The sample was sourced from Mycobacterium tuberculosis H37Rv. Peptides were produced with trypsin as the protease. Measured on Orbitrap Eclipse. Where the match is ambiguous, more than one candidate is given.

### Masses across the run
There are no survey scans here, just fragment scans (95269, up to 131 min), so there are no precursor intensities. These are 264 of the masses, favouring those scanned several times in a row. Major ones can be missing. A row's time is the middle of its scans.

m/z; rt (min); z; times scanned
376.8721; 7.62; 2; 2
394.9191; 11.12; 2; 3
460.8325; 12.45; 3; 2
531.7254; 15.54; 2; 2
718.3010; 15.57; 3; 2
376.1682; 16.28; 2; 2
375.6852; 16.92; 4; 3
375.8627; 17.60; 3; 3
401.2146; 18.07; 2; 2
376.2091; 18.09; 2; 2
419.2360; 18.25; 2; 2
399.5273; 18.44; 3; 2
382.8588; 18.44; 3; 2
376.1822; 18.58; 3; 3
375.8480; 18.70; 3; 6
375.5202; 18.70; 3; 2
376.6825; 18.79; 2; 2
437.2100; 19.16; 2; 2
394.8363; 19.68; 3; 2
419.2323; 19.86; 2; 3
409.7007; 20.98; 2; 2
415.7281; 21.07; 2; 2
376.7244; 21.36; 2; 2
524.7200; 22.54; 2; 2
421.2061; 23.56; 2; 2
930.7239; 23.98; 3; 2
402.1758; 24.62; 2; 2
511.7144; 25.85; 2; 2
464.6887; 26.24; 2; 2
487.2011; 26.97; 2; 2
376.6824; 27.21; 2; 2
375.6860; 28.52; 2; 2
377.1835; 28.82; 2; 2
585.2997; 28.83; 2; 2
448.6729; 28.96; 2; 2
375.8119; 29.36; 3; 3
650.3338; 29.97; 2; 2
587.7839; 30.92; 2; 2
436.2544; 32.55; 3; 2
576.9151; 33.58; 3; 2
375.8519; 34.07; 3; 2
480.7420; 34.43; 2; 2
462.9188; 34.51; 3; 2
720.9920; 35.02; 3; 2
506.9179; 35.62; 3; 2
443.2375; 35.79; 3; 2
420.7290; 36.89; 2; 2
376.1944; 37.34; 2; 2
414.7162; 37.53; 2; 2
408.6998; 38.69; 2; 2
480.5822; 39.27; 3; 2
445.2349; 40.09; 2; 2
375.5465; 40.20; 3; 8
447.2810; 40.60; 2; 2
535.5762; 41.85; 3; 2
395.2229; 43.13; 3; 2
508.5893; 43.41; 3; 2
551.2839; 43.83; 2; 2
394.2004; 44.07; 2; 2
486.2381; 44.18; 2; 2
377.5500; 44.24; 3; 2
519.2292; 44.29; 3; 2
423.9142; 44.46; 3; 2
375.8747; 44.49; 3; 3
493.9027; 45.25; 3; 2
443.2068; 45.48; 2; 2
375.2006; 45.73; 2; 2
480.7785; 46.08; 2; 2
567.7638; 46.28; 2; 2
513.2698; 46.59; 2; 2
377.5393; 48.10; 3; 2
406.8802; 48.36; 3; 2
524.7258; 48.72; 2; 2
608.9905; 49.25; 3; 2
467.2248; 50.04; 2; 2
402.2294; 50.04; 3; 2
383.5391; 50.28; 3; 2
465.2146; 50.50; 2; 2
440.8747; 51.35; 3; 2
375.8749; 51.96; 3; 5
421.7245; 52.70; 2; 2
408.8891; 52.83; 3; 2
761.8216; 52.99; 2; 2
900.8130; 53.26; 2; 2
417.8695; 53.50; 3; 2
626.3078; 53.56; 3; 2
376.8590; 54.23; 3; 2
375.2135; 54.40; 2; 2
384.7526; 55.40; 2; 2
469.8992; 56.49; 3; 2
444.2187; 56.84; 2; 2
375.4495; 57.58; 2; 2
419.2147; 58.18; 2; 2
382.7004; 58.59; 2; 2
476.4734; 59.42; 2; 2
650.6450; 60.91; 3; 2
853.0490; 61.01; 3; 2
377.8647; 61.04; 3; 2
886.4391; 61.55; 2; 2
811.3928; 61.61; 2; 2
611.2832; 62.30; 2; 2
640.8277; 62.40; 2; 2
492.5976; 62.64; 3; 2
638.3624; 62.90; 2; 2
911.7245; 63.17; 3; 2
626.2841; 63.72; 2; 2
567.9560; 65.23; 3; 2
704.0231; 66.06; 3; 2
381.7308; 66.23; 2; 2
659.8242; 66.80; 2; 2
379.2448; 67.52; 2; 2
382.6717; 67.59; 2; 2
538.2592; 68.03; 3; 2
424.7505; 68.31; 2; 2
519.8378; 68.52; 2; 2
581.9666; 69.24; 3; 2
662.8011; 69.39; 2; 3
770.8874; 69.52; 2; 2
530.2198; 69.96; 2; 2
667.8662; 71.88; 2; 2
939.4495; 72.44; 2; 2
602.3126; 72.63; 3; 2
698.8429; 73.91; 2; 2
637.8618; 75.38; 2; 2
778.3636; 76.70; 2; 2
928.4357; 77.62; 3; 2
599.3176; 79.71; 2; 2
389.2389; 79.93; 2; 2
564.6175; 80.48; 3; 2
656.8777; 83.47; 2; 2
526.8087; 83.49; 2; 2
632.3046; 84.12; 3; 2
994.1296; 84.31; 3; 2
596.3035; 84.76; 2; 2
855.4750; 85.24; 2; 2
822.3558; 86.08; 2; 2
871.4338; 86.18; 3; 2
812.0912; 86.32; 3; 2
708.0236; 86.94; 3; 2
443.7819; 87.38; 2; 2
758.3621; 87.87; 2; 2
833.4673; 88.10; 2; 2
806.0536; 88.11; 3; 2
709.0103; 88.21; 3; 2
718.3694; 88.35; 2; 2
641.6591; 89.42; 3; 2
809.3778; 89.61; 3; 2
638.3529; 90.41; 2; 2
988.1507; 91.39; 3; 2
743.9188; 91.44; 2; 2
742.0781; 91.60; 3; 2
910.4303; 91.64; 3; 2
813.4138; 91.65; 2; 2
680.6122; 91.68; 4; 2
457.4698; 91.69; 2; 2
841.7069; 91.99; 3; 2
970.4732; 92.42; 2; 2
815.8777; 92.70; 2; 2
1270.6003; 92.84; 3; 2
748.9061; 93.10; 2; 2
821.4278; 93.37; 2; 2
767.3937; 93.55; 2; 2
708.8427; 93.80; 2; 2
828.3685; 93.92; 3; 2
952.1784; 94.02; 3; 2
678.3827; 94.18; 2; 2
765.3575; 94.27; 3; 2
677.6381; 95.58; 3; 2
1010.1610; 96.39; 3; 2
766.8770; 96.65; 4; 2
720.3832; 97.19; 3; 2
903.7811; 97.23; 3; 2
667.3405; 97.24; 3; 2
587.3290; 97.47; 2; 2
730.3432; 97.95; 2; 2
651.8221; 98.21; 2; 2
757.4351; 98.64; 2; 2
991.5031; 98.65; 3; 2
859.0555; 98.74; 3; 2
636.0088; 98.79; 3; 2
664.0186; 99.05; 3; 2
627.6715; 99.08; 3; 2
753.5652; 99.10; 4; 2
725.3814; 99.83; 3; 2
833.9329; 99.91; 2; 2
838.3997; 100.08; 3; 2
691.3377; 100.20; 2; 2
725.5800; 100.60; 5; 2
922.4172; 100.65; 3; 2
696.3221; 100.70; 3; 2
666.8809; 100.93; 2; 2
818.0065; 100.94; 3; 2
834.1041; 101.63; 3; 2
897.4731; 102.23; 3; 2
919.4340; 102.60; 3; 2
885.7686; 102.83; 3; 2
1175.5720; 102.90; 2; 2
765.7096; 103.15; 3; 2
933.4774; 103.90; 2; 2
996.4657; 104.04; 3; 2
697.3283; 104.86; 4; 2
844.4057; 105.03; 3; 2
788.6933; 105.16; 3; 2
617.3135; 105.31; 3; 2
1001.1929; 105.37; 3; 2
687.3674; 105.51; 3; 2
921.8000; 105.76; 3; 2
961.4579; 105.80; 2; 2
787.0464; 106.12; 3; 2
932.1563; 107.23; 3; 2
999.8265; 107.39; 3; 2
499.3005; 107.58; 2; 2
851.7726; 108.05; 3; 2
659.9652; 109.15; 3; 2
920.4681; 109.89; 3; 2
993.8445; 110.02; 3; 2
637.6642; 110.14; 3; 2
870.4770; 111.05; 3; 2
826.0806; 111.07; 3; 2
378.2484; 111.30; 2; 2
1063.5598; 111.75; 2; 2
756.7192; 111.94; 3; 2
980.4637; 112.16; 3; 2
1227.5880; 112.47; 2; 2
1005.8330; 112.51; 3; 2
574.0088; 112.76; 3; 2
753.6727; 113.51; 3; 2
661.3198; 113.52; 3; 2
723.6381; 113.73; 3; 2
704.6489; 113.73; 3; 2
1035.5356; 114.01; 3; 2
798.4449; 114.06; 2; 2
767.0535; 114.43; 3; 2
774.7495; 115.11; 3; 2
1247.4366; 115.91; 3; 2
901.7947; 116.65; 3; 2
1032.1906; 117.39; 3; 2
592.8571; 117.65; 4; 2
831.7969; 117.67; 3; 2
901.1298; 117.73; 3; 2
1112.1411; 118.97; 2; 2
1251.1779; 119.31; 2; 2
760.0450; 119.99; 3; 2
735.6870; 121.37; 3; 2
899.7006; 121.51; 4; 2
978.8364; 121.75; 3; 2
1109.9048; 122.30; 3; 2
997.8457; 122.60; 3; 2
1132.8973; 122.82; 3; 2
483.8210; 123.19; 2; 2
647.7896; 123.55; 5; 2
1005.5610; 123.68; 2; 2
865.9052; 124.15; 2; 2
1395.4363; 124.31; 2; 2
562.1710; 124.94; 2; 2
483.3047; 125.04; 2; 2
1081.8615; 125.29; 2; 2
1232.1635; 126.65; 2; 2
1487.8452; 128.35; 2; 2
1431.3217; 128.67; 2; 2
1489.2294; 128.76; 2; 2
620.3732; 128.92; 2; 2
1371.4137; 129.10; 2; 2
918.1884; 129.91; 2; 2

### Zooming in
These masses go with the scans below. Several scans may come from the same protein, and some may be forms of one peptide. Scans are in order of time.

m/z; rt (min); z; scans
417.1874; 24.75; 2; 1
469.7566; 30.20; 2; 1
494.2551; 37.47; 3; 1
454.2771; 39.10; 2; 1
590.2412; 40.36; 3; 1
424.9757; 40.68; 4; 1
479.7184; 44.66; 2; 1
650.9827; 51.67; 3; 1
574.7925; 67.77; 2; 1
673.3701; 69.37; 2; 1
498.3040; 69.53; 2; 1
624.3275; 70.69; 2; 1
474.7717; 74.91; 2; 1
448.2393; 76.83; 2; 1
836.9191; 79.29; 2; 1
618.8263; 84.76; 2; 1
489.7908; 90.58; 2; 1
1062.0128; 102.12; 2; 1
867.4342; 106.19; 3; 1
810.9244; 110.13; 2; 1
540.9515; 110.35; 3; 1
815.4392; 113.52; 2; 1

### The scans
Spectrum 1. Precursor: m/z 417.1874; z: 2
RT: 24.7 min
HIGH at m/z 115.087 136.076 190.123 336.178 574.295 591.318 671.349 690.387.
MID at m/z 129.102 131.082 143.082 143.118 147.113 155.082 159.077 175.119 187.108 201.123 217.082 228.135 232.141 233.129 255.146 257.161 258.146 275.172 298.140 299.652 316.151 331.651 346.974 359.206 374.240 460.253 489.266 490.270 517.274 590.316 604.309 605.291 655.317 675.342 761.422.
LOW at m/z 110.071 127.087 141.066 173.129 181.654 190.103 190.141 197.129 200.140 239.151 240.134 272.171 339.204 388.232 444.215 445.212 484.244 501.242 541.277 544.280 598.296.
Match: GEYSSYK
Confidence in the match: 0.80
Source protein: Proline--tRNA ligase (proS, P9WFT9), if the peptide is right
Fragment matches:
* 147.11 = y_1
* 484.24 = y_4
* 129.10 = y_1-H2O
* 159.08 = a_2
* 136.08 = immonium Y
Apparently also in the isolation window: YPGGTSPR, charge 2, m/z 417.71; its peaks: y_1 175.12, y_2 272.17, y_3 359.21, y_4 460.25, y_5 517.27, y_6 574.30, y_7 671.35

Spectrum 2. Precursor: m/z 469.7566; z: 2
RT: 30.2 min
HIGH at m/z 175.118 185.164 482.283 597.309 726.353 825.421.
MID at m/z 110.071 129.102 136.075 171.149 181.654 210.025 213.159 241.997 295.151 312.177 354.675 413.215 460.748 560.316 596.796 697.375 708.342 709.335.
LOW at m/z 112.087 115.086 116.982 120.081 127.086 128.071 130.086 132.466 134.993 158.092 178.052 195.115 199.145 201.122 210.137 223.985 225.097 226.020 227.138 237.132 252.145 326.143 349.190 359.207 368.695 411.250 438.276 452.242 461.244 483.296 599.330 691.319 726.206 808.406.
Match: LVEDAVHR
Confidence in the match: 0.99
Source protein: Antitoxin VapB33 (vapB33, O50456)
Fragment matches:
* 175.12 = y_1
* 312.18 = y_2
* 411.25 = y_3
* 482.28 = y_4
* 597.31 = y_5
* 726.35 = y_6
* 825.42 = y_7
* 413.22 = y_7++
* 213.16 = b_2
* 158.09 = y_1-NH3
* 295.15 = y_2-NH3
* 708.34 = y_6-H2O
* 354.68 = y_6-H2O++
* 185.16 = a_2
* 460.75 = precursor-H2O++
* 461.24 = precursor-NH3++
* 110.07 = immonium H
* 112.09 = immonium R-NH3

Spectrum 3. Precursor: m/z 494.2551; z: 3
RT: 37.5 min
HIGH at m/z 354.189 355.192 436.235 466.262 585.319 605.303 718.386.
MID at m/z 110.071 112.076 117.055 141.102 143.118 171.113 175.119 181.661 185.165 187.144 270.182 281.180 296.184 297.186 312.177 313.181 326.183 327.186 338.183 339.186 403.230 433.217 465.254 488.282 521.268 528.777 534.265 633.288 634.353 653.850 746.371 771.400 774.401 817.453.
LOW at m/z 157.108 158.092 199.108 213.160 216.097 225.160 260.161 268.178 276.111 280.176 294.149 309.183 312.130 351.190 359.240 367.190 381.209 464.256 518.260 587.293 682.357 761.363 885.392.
Match: SSHLERPADEALR
Confidence in the match: 0.99
Source protein: Transcriptional regulatory protein TrcR (trcR, L7N689)
Fragment matches:
* 175.12 = y_1
* 359.24 = y_3
* 488.28 = y_4
* 771.40 = y_7
* 464.26 = y_8++
* 528.78 = y_9++
* 585.32 = y_10++
* 653.85 = y_11++
* 436.24 = y_11+++
* 312.13 = b_3
* 157.11 = y_1-H2O
* 158.09 = y_1-NH3
* 110.07 = immonium H
Apparently also in the isolation window: AVVIATGGSGR, charge 2, m/z 494.28; its peaks: b_2 171.11, b_3 270.18, y_5 433.22, y_6 534.27, y_7 605.30, y_8 718.39, y_9 817.45

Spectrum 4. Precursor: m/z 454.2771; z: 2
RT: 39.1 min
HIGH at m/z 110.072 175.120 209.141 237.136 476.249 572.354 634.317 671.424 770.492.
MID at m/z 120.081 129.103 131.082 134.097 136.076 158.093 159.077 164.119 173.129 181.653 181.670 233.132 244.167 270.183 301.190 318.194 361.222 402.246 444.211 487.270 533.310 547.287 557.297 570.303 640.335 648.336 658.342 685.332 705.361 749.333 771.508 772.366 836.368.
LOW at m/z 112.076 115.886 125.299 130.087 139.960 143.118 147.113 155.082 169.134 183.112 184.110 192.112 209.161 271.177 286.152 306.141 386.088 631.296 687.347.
Match: HVVGLVAGR
Confidence in the match: 0.99
Source protein: Proline--tRNA ligase (proS, P9WFT9)
Fragment matches:
* 175.12 = y_1
* 402.25 = y_4
* 572.35 = y_6
* 671.42 = y_7
* 770.49 = y_8
* 237.14 = b_2
* 158.09 = y_1-NH3
* 286.15 = y_3-NH3
* 318.19 = b_3-H2O
* 209.14 = a_2
* 270.18 = internal VGL
* 110.07 = immonium H
Apparently also in the isolation window: KDAELTASADSVR, charge 3, m/z 454.90; its peaks: y_3 361.22, b_4 444.21, y_4 476.25, y_5 547.29, b_5 557.30, y_6 634.32, b_6 658.34, y_7 705.36

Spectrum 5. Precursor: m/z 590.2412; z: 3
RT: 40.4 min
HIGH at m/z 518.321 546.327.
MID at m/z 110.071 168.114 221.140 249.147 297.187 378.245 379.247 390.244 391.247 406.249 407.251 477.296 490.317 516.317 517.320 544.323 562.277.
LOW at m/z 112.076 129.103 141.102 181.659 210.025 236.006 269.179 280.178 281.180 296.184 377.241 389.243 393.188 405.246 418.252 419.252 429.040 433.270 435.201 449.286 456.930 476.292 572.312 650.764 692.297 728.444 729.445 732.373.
Match: no peptide assigned

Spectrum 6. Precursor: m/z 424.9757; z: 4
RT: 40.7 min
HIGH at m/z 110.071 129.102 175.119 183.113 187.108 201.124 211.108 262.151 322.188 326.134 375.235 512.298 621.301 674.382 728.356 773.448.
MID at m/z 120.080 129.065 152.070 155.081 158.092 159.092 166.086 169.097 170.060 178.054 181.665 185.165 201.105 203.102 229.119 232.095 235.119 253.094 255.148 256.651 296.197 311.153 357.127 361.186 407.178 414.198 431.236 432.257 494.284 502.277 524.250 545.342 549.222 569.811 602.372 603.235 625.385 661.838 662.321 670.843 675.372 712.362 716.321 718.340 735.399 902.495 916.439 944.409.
Match: KIDSDREPMIHTVR
Confidence in the match: 0.99
Source protein: Transcriptional regulatory protein TrcR (trcR, L7N689)
Fragment matches:
* 175.12 = y_1
* 375.24 = y_3
* 512.30 = y_4
* 256.65 = y_4++
* 625.39 = y_5
* 569.81 = y_9++
* 670.84 = y_11++
* 728.36 = y_12++
* 661.84 = b_11++
* 712.36 = b_12++
* 158.09 = y_1-NH3
* 494.28 = y_4-H2O
* 662.32 = y_11-NH3++
* 414.20 = b_7-NH3++
* 110.07 = immonium H
Apparently also in the isolation window: AGAATEVELKER, charge 3, m/z 425.23; its peaks: b_2 129.07, y_3 432.26, y_4 545.34, y_5 674.38, y_7 902.50

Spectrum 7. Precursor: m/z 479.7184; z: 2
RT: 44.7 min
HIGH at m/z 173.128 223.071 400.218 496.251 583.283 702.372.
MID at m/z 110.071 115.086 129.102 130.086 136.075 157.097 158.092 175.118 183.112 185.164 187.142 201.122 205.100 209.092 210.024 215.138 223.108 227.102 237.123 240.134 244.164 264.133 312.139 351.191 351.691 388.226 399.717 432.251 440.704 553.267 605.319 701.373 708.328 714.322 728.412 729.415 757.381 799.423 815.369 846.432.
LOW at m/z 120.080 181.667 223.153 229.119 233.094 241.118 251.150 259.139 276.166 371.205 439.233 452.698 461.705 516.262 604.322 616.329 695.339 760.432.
Match: [Acetyl]-TTMSGYTR
Confidence in the match: 0.99
Source protein: Transcriptional regulatory protein TrcR (trcR, L7N689)
Fragment matches:
* 175.12 = y_1
* 276.17 = y_2
* 439.23 = y_3
* 496.25 = y_4
* 583.28 = y_5
* 714.32 = y_6
* 815.37 = y_7
* 158.09 = y_1-NH3
* 259.14 = y_2-NH3
* 227.10 = b_2-H2O
* 136.08 = immonium Y

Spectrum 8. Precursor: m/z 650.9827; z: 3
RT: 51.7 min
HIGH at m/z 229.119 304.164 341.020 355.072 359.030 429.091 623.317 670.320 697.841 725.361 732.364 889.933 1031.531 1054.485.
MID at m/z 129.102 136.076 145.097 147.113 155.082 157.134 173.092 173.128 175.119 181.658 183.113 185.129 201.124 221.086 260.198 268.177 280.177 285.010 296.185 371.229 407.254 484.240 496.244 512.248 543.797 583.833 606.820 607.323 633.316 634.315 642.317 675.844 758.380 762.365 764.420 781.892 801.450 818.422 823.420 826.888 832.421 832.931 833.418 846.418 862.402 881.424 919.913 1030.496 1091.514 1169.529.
Match: ATDTVNRYPDNGC[Carbamidomethyl]VQLK
Confidence in the match: 0.99
Source protein: Aromatic amino acid aminotransferase (pat, P9WML5)
Fragment matches:
* 147.11 = y_1
* 260.20 = y_2
* 818.42 = y_7
* 1030.50 = y_9
* 732.36 = y_12++
* 781.89 = y_13++
* 832.42 = y_14++
* 889.93 = y_15++
* 173.09 = b_2
* 758.38 = b_7
* 129.10 = y_1-H2O
* 371.23 = y_3-NH3
* 823.42 = y_14-H2O++
* 881.42 = y_15-NH3++
* 155.08 = b_2-H2O
* 145.10 = a_2
* 136.08 = immonium Y

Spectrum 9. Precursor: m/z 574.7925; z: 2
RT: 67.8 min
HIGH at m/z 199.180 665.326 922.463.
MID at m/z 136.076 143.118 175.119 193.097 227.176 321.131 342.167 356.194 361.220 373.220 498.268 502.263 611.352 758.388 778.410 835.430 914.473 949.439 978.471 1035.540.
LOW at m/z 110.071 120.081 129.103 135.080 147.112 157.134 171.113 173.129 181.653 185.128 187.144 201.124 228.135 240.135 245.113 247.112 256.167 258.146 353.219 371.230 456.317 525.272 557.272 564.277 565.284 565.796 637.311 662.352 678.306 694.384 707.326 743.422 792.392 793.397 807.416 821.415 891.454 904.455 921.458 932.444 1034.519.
Match: GIGYM[Oxidation]LRPPE
Confidence in the match: 0.99
Source protein: Transcriptional regulatory protein TrcR (trcR, L7N689)
Fragment matches:
* 245.11 = y_2
* 342.17 = y_3
* 498.27 = y_4
* 611.35 = y_5
* 758.39 = y_6
* 921.46 = y_7
* 978.47 = y_8
* 171.11 = b_2
* 228.14 = b_3
* 807.42 = b_7
* 914.47 = y_8-CH4SO
* 743.42 = b_7-CH4SO
* 143.12 = a_2
* 136.08 = immonium Y

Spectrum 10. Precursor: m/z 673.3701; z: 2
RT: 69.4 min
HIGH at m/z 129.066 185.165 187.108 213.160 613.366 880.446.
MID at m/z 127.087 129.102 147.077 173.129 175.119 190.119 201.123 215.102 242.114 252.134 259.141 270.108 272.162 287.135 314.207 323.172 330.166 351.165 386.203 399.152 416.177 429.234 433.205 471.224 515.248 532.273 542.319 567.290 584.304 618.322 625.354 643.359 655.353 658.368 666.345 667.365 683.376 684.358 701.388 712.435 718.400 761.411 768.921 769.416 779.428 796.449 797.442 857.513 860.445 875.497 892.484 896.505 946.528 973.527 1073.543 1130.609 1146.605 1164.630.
Match: no reliable match

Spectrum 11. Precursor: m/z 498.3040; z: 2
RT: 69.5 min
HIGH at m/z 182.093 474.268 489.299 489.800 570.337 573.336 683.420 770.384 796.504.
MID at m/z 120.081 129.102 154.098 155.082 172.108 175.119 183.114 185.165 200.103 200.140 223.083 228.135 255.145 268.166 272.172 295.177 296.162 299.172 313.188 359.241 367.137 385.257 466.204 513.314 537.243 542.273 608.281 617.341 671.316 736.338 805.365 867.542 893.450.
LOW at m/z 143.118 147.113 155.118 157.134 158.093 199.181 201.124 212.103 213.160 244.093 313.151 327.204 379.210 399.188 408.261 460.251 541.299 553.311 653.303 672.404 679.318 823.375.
Match: QAILGQLPR
Confidence in the match: 0.99
Source protein: Transcriptional regulatory protein TrcR (trcR, L7N689)
Fragment matches:
* 175.12 = y_1
* 272.17 = y_2
* 385.26 = y_3
* 513.31 = y_4
* 570.34 = y_5
* 683.42 = y_6
* 796.50 = y_7
* 867.54 = y_8
* 200.10 = b_2
* 313.19 = b_3
* 158.09 = y_1-NH3
* 255.15 = y_2-NH3
* 553.31 = y_5-NH3
* 182.09 = b_2-H2O
* 295.18 = b_3-H2O
* 296.16 = b_3-NH3
* 408.26 = b_4-H2O
* 172.11 = a_2
* 489.30 = precursor-H2O++
* 299.17 = internal LGQ
* 489.80 = precursor-H2O++ isotope
Apparently also in the isolation window: DNHVAAAGSVVDALR, charge 3, m/z 498.93; its peaks: y_3 359.24, b_3 367.14, b_4 466.20, y_4 474.27, b_5 537.24, y_5 573.34, b_6 608.28, y_6 672.40, b_7 679.32, b_8 736.34, b_9 823.38

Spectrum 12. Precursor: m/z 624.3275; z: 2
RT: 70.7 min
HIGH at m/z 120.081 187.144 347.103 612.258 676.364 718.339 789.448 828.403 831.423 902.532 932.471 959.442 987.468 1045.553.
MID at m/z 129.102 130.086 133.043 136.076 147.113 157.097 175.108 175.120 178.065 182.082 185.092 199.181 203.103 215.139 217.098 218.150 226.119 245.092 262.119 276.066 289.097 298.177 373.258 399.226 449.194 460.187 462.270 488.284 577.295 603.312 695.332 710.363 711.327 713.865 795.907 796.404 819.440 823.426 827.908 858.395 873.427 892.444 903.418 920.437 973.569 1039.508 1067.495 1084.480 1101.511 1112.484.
Match: TTLTLDDDVVR
Confidence in the match: 0.99
Source protein: Antitoxin VapB33 (vapB33, O50456)
Fragment matches:
* 175.12 = y_1
* 373.26 = y_3
* 488.28 = y_4
* 603.31 = y_5
* 718.34 = y_6
* 831.42 = y_7
* 932.47 = y_8
* 1045.55 = y_9
* 203.10 = b_2
* 185.09 = b_2-H2O
* 298.18 = b_3-H2O
* 399.23 = b_4-H2O
* 175.11 = a_2
Apparently also in the isolation window: C[Carbamidomethyl]DALLVDTVSR, charge 2, m/z 624.82; its peaks: b_2 276.07, b_3 347.10, b_4 460.19, y_4 462.27, y_5 577.30, y_6 676.36, y_7 789.45, y_8 902.53, y_9 973.57

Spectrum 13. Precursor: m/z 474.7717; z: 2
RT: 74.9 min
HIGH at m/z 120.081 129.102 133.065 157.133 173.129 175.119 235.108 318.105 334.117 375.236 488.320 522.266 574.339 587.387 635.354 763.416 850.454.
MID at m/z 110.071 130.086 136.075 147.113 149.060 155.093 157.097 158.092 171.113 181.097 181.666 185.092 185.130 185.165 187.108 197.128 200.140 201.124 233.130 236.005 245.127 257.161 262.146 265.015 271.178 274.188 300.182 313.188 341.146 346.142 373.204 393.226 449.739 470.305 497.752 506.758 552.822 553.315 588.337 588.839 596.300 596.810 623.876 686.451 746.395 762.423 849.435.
Match: unassigned

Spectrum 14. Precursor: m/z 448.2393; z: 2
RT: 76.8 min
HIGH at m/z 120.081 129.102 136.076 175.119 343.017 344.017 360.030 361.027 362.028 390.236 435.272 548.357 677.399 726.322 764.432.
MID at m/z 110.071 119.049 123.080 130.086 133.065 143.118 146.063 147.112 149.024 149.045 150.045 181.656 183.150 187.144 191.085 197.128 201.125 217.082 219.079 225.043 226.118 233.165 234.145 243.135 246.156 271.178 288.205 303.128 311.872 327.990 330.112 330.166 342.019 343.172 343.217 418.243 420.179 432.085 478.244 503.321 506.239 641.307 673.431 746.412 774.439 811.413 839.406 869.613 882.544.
Match: MSELFLR
Confidence in the match: 0.99
Source protein: Proline--tRNA ligase (proS, P9WFT9)
Fragment matches:
* 175.12 = y_1
* 288.21 = y_2
* 435.27 = y_3
* 548.36 = y_4
* 677.40 = y_5
* 764.43 = y_6
* 219.08 = b_2
* 271.18 = y_2-NH3
* 418.24 = y_3-NH3
* 330.11 = b_3-H2O
* 191.09 = a_2
* 330.17 = internal SEL
* 120.08 = immonium F
Apparently also in the isolation window: ARDYYGLLGVSK, charge 3, m/z 447.91; its peaks: y_1 147.11, y_2 234.15, b_3 343.17, y_4 390.24, y_5 503.32, b_4 506.24, b_6 726.32, b_7 839.41

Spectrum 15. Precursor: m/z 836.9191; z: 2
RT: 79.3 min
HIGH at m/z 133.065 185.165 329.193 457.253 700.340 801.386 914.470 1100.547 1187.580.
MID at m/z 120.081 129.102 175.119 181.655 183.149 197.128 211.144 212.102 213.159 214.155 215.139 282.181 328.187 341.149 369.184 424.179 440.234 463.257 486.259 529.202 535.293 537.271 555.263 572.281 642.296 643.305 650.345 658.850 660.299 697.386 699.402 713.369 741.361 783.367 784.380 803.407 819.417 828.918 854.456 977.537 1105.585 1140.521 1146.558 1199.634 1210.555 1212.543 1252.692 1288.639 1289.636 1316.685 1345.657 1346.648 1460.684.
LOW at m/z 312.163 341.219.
Match: IVDGTSWITGADQPGR
Confidence in the match: 0.99
Source protein: Proline--tRNA ligase (proS, P9WFT9)
Fragment matches:
* 175.12 = y_1
* 329.19 = y_3
* 457.25 = y_4
* 572.28 = y_5
* 700.34 = y_7
* 801.39 = y_8
* 914.47 = y_9
* 1100.55 = y_10
* 1187.58 = y_11
* 1288.64 = y_12
* 1345.66 = y_13
* 1460.68 = y_14
* 213.16 = b_2
* 328.19 = b_3
* 486.26 = b_5
* 312.16 = y_3-NH3
* 783.37 = y_8-H2O
* 741.36 = b_7-H2O
* 185.17 = a_2
* 197.13 = internal IT-H2O
* 215.14 = internal IT
* 341.15 = internal DQP
* 1289.64 = y_12 isotope

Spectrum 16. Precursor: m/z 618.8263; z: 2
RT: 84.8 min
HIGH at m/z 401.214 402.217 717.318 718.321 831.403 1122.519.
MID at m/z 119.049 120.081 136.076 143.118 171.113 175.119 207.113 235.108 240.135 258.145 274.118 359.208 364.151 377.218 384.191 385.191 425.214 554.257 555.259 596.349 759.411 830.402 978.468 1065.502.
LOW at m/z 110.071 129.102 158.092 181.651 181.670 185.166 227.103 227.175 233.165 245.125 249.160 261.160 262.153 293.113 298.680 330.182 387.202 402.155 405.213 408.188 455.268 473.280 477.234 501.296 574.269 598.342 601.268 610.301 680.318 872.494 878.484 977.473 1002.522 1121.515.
Match: SFELYPPQVR selected as M+1
Confidence in the match: 0.55
Source protein: Aromatic amino acid aminotransferase (pat, P9WML5), if the peptide is right
Fragment matches:
* 175.12 = y_1
* 596.35 = y_5
* 298.68 = y_5++
* 759.41 = y_6
* 872.49 = y_7
* 235.11 = b_2
* 364.15 = b_3
* 477.23 = b_4
* 158.09 = y_1-NH3
* 207.11 = a_2
* 120.08 = immonium F
* 136.08 = immonium Y

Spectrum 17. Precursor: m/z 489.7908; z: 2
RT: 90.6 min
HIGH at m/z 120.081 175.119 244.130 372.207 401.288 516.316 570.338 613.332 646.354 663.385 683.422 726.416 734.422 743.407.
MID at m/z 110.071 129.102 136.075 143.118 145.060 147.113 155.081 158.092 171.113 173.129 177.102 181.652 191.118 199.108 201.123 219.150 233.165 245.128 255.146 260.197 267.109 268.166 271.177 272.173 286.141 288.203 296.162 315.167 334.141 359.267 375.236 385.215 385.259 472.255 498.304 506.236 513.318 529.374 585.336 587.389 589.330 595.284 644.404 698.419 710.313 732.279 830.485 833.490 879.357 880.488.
Compared with scan 11, this peptide measures about 17.03 Da lighter. Shared peaks include that scan's y_1, y_2, y_3, y_4, y_5 and y_6. Shifted by that mass: that scan's b_3 to 296.16.
Match: [Gln->pyro-Glu]-QAILGQLPR
Confidence in the match: 0.99
Source protein: Transcriptional regulatory protein TrcR (trcR, L7N689)
Fragment matches:
* 175.12 = y_1
* 272.17 = y_2
* 385.26 = y_3
* 513.32 = y_4
* 570.34 = y_5
* 683.42 = y_6
* 296.16 = b_3
* 158.09 = y_1-NH3
* 255.15 = y_2-NH3
* 155.08 = a_2
* 268.17 = a_3
Apparently also in the isolation window: SGVAFDILR, charge 2, m/z 489.27; its peaks: b_2 145.06, b_3 244.13, y_2 288.20, b_4 315.17, y_3 401.29, y_4 516.32, y_5 663.39, y_6 734.42, y_7 833.49

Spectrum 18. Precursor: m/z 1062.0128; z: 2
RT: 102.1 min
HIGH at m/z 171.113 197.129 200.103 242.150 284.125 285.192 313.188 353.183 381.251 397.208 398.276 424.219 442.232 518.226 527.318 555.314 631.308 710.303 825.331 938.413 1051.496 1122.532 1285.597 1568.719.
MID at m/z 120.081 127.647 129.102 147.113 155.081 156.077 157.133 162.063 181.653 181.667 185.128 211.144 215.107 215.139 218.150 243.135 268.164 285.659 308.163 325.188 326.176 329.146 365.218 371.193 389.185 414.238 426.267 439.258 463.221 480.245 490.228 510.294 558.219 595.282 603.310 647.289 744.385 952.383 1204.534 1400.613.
Match: LGAALEPADYALLDDDDFAK
Confidence in the match: 0.99
Source protein: Proline--tRNA ligase (proS, P9WFT9)
Fragment matches:
* 147.11 = y_1
* 218.15 = y_2
* 365.22 = y_3
* 480.25 = y_4
* 710.30 = y_6
* 825.33 = y_7
* 938.41 = y_8
* 1051.50 = y_9
* 1122.53 = y_10
* 1285.60 = y_11
* 1400.61 = y_12
* 1568.72 = y_14
* 171.11 = b_2
* 242.15 = b_3
* 313.19 = b_4
* 426.27 = b_5
* 555.31 = b_6
* 129.10 = y_1-H2O
* 463.22 = y_4-NH3
* 285.19 = a_4
* 398.28 = a_5
* 527.32 = a_6
* 157.13 = internal AL-CO
* 185.13 = internal AL
* 200.10 = internal GAA
* 215.14 = internal LE-CO
* 243.14 = internal LE
* 284.13 = internal PAD
* 518.23 = internal PADYA
* 631.31 = internal PADYAL
* 120.08 = immonium F

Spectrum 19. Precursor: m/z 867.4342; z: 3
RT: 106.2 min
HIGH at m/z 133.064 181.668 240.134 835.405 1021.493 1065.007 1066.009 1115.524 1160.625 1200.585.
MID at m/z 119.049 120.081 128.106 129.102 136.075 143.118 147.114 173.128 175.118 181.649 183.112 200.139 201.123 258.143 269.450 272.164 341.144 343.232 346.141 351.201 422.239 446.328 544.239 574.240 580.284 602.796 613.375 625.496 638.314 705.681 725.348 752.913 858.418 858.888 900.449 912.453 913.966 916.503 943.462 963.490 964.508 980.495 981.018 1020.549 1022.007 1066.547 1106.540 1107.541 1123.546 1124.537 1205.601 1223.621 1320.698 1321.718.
Match: VTGLTSGADDYMTKPFSLEELVAR
Confidence in the match: 0.90
Source protein: Transcriptional regulatory protein TrcR (trcR, L7N689)
Fragment matches:
* 175.12 = y_1
* 916.50 = y_8
* 1160.63 = y_10
* 1021.49 = y_18++
* 1065.01 = y_19++
* 1115.52 = y_20++
* 1200.59 = y_22++
* 201.12 = b_2
* 258.14 = b_3
* 183.11 = b_2-H2O
* 240.13 = b_3-H2O
* 173.13 = a_2
* 120.08 = immonium F
* 136.08 = immonium Y

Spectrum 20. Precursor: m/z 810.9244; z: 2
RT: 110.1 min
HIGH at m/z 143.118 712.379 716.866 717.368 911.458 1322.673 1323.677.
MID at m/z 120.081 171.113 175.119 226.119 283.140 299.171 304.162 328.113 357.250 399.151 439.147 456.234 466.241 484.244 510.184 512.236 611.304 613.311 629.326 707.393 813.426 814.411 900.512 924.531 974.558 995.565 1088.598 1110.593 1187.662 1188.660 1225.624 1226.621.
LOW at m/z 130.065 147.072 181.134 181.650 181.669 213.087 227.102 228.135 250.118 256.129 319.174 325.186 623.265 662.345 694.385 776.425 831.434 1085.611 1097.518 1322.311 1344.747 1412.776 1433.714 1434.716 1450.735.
Match: AVQPDDALVVFFGSR
Confidence in the match: 0.99
Source protein: GDSL lipase Rv0518 (Rv0518, O33363)
Fragment matches:
* 175.12 = y_1
* 319.17 = y_3
* 466.24 = y_4
* 613.31 = y_5
* 712.38 = y_6
* 924.53 = y_8
* 995.57 = y_9
* 1110.59 = y_10
* 1225.62 = y_11
* 1322.67 = y_12
* 1450.74 = y_13
* 171.11 = b_2
* 299.17 = b_3
* 1433.71 = y_13-NH3
* 716.87 = y_13-H2O++
* 143.12 = a_2
* 213.09 = internal PD
* 226.12 = internal QP
* 228.14 = internal VQ
* 325.19 = internal VQP
* 328.11 = internal PDD
* 399.15 = internal PDDA
* 512.24 = internal PDDAL
* 611.30 = internal PDDALV
* 120.08 = immonium F
* 717.37 = y_13-H2O++ isotope
* 1226.62 = y_11 isotope
* 1323.68 = y_12 isotope
* 1434.72 = y_13-NH3 isotope

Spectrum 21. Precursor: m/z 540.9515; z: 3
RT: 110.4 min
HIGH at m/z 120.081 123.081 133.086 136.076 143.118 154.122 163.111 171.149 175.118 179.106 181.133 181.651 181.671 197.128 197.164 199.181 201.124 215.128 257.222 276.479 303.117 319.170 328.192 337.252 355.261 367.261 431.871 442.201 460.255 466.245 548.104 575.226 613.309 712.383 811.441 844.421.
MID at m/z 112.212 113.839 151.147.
Same neutral mass as scan 20, in a different charge state and at about the same time. The peaks in common include that scan's y_1, y_3, y_4, y_5 and y_6.
Match: AVQPDDALVVFFGSR
Confidence in the match: 0.90
Source protein: GDSL lipase Rv0518 (Rv0518, O33363)
Fragment matches:
* 175.12 = y_1
* 319.17 = y_3
* 466.25 = y_4
* 613.31 = y_5
* 712.38 = y_6
* 811.44 = y_7
* 143.12 = a_2
* 120.08 = immonium F

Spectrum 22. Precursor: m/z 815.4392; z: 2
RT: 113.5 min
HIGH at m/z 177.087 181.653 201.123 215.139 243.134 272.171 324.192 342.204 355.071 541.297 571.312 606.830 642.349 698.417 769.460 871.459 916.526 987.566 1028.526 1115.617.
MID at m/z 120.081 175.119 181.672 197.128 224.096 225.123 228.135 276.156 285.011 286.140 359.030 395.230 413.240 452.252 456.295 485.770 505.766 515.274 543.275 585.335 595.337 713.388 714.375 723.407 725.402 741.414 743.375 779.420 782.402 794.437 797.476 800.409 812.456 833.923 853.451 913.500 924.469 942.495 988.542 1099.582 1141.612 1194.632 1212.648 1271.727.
Match: ELVAGASLATDIAAAVTG
Confidence in the match: 0.99
Source protein: Proline--tRNA ligase (proS, P9WFT9)
Fragment matches:
* 177.09 = y_2
* 276.16 = y_3
* 243.13 = b_2
* 342.20 = b_3
* 413.24 = b_4
* 541.30 = b_6
* 741.41 = b_8
* 812.46 = b_9
* 913.50 = b_10
* 1028.53 = b_11
* 1141.61 = b_12
* 1212.65 = b_13
* 800.41 = y_9-H2O
* 871.46 = y_10-H2O
* 225.12 = b_2-H2O
* 324.19 = b_3-H2O
* 395.23 = b_4-H2O
* 452.25 = b_5-H2O
* 723.41 = b_8-H2O
* 794.44 = b_9-H2O
* 1194.63 = b_13-H2O
* 215.14 = a_2
* 228.14 = internal VAG

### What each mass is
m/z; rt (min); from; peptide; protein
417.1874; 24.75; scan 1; GEYSSYK (uncertain); proS, if the peptide is right
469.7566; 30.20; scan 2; LVEDAVHR; vapB33
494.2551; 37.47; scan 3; SSHLERPADEALR; trcR
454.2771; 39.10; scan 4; HVVGLVAGR; proS
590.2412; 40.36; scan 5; not assigned; -
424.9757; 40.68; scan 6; KIDSDREPMIHTVR; trcR
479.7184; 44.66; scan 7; [Acetyl]-TTMSGYTR; trcR
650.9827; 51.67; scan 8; ATDTVNRYPDNGC[Carbamidomethyl]VQLK; pat
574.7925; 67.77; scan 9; GIGYM[Oxidation]LRPPE; trcR
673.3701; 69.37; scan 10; not assigned; -
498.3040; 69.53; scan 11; QAILGQLPR; trcR
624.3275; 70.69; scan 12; TTLTLDDDVVR; vapB33
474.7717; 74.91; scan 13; not assigned; -
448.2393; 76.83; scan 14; MSELFLR; proS
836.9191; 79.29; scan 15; IVDGTSWITGADQPGR; proS
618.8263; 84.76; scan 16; SFELYPPQVR selected as M+1 (uncertain); pat, if the peptide is right
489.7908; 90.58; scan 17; [Gln->pyro-Glu]-QAILGQLPR; trcR
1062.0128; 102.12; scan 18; LGAALEPADYALLDDDDFAK; proS
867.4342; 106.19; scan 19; VTGLTSGADDYMTKPFSLEELVAR; trcR
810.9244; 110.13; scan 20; AVQPDDALVVFFGSR; Rv0518
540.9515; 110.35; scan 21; AVQPDDALVVFFGSR; Rv0518
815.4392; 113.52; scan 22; ELVAGASLATDIAAAVTG; proS

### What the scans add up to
- Scans 2 and 12: 2 peptides of Antitoxin VapB33 (vapB33, O50456). These scans cover residues 3-21 of its 86 residues.
- Scans 3, 6, 7, 9, 11, 17 and 19: 6 peptides of Transcriptional regulatory protein TrcR (trcR, L7N689). These scans cover residues 2-9, 15-23, 119-142, 150-162 and 234-257 of its 257 residues.
- Scans 4, 14, 15, 18 and 22: 5 peptides of Proline--tRNA ligase (proS, P9WFT9). These scans cover residues 5-11, 319-338, 365-389 and 565-582 of its 582 residues. Scan 1 may belong here too.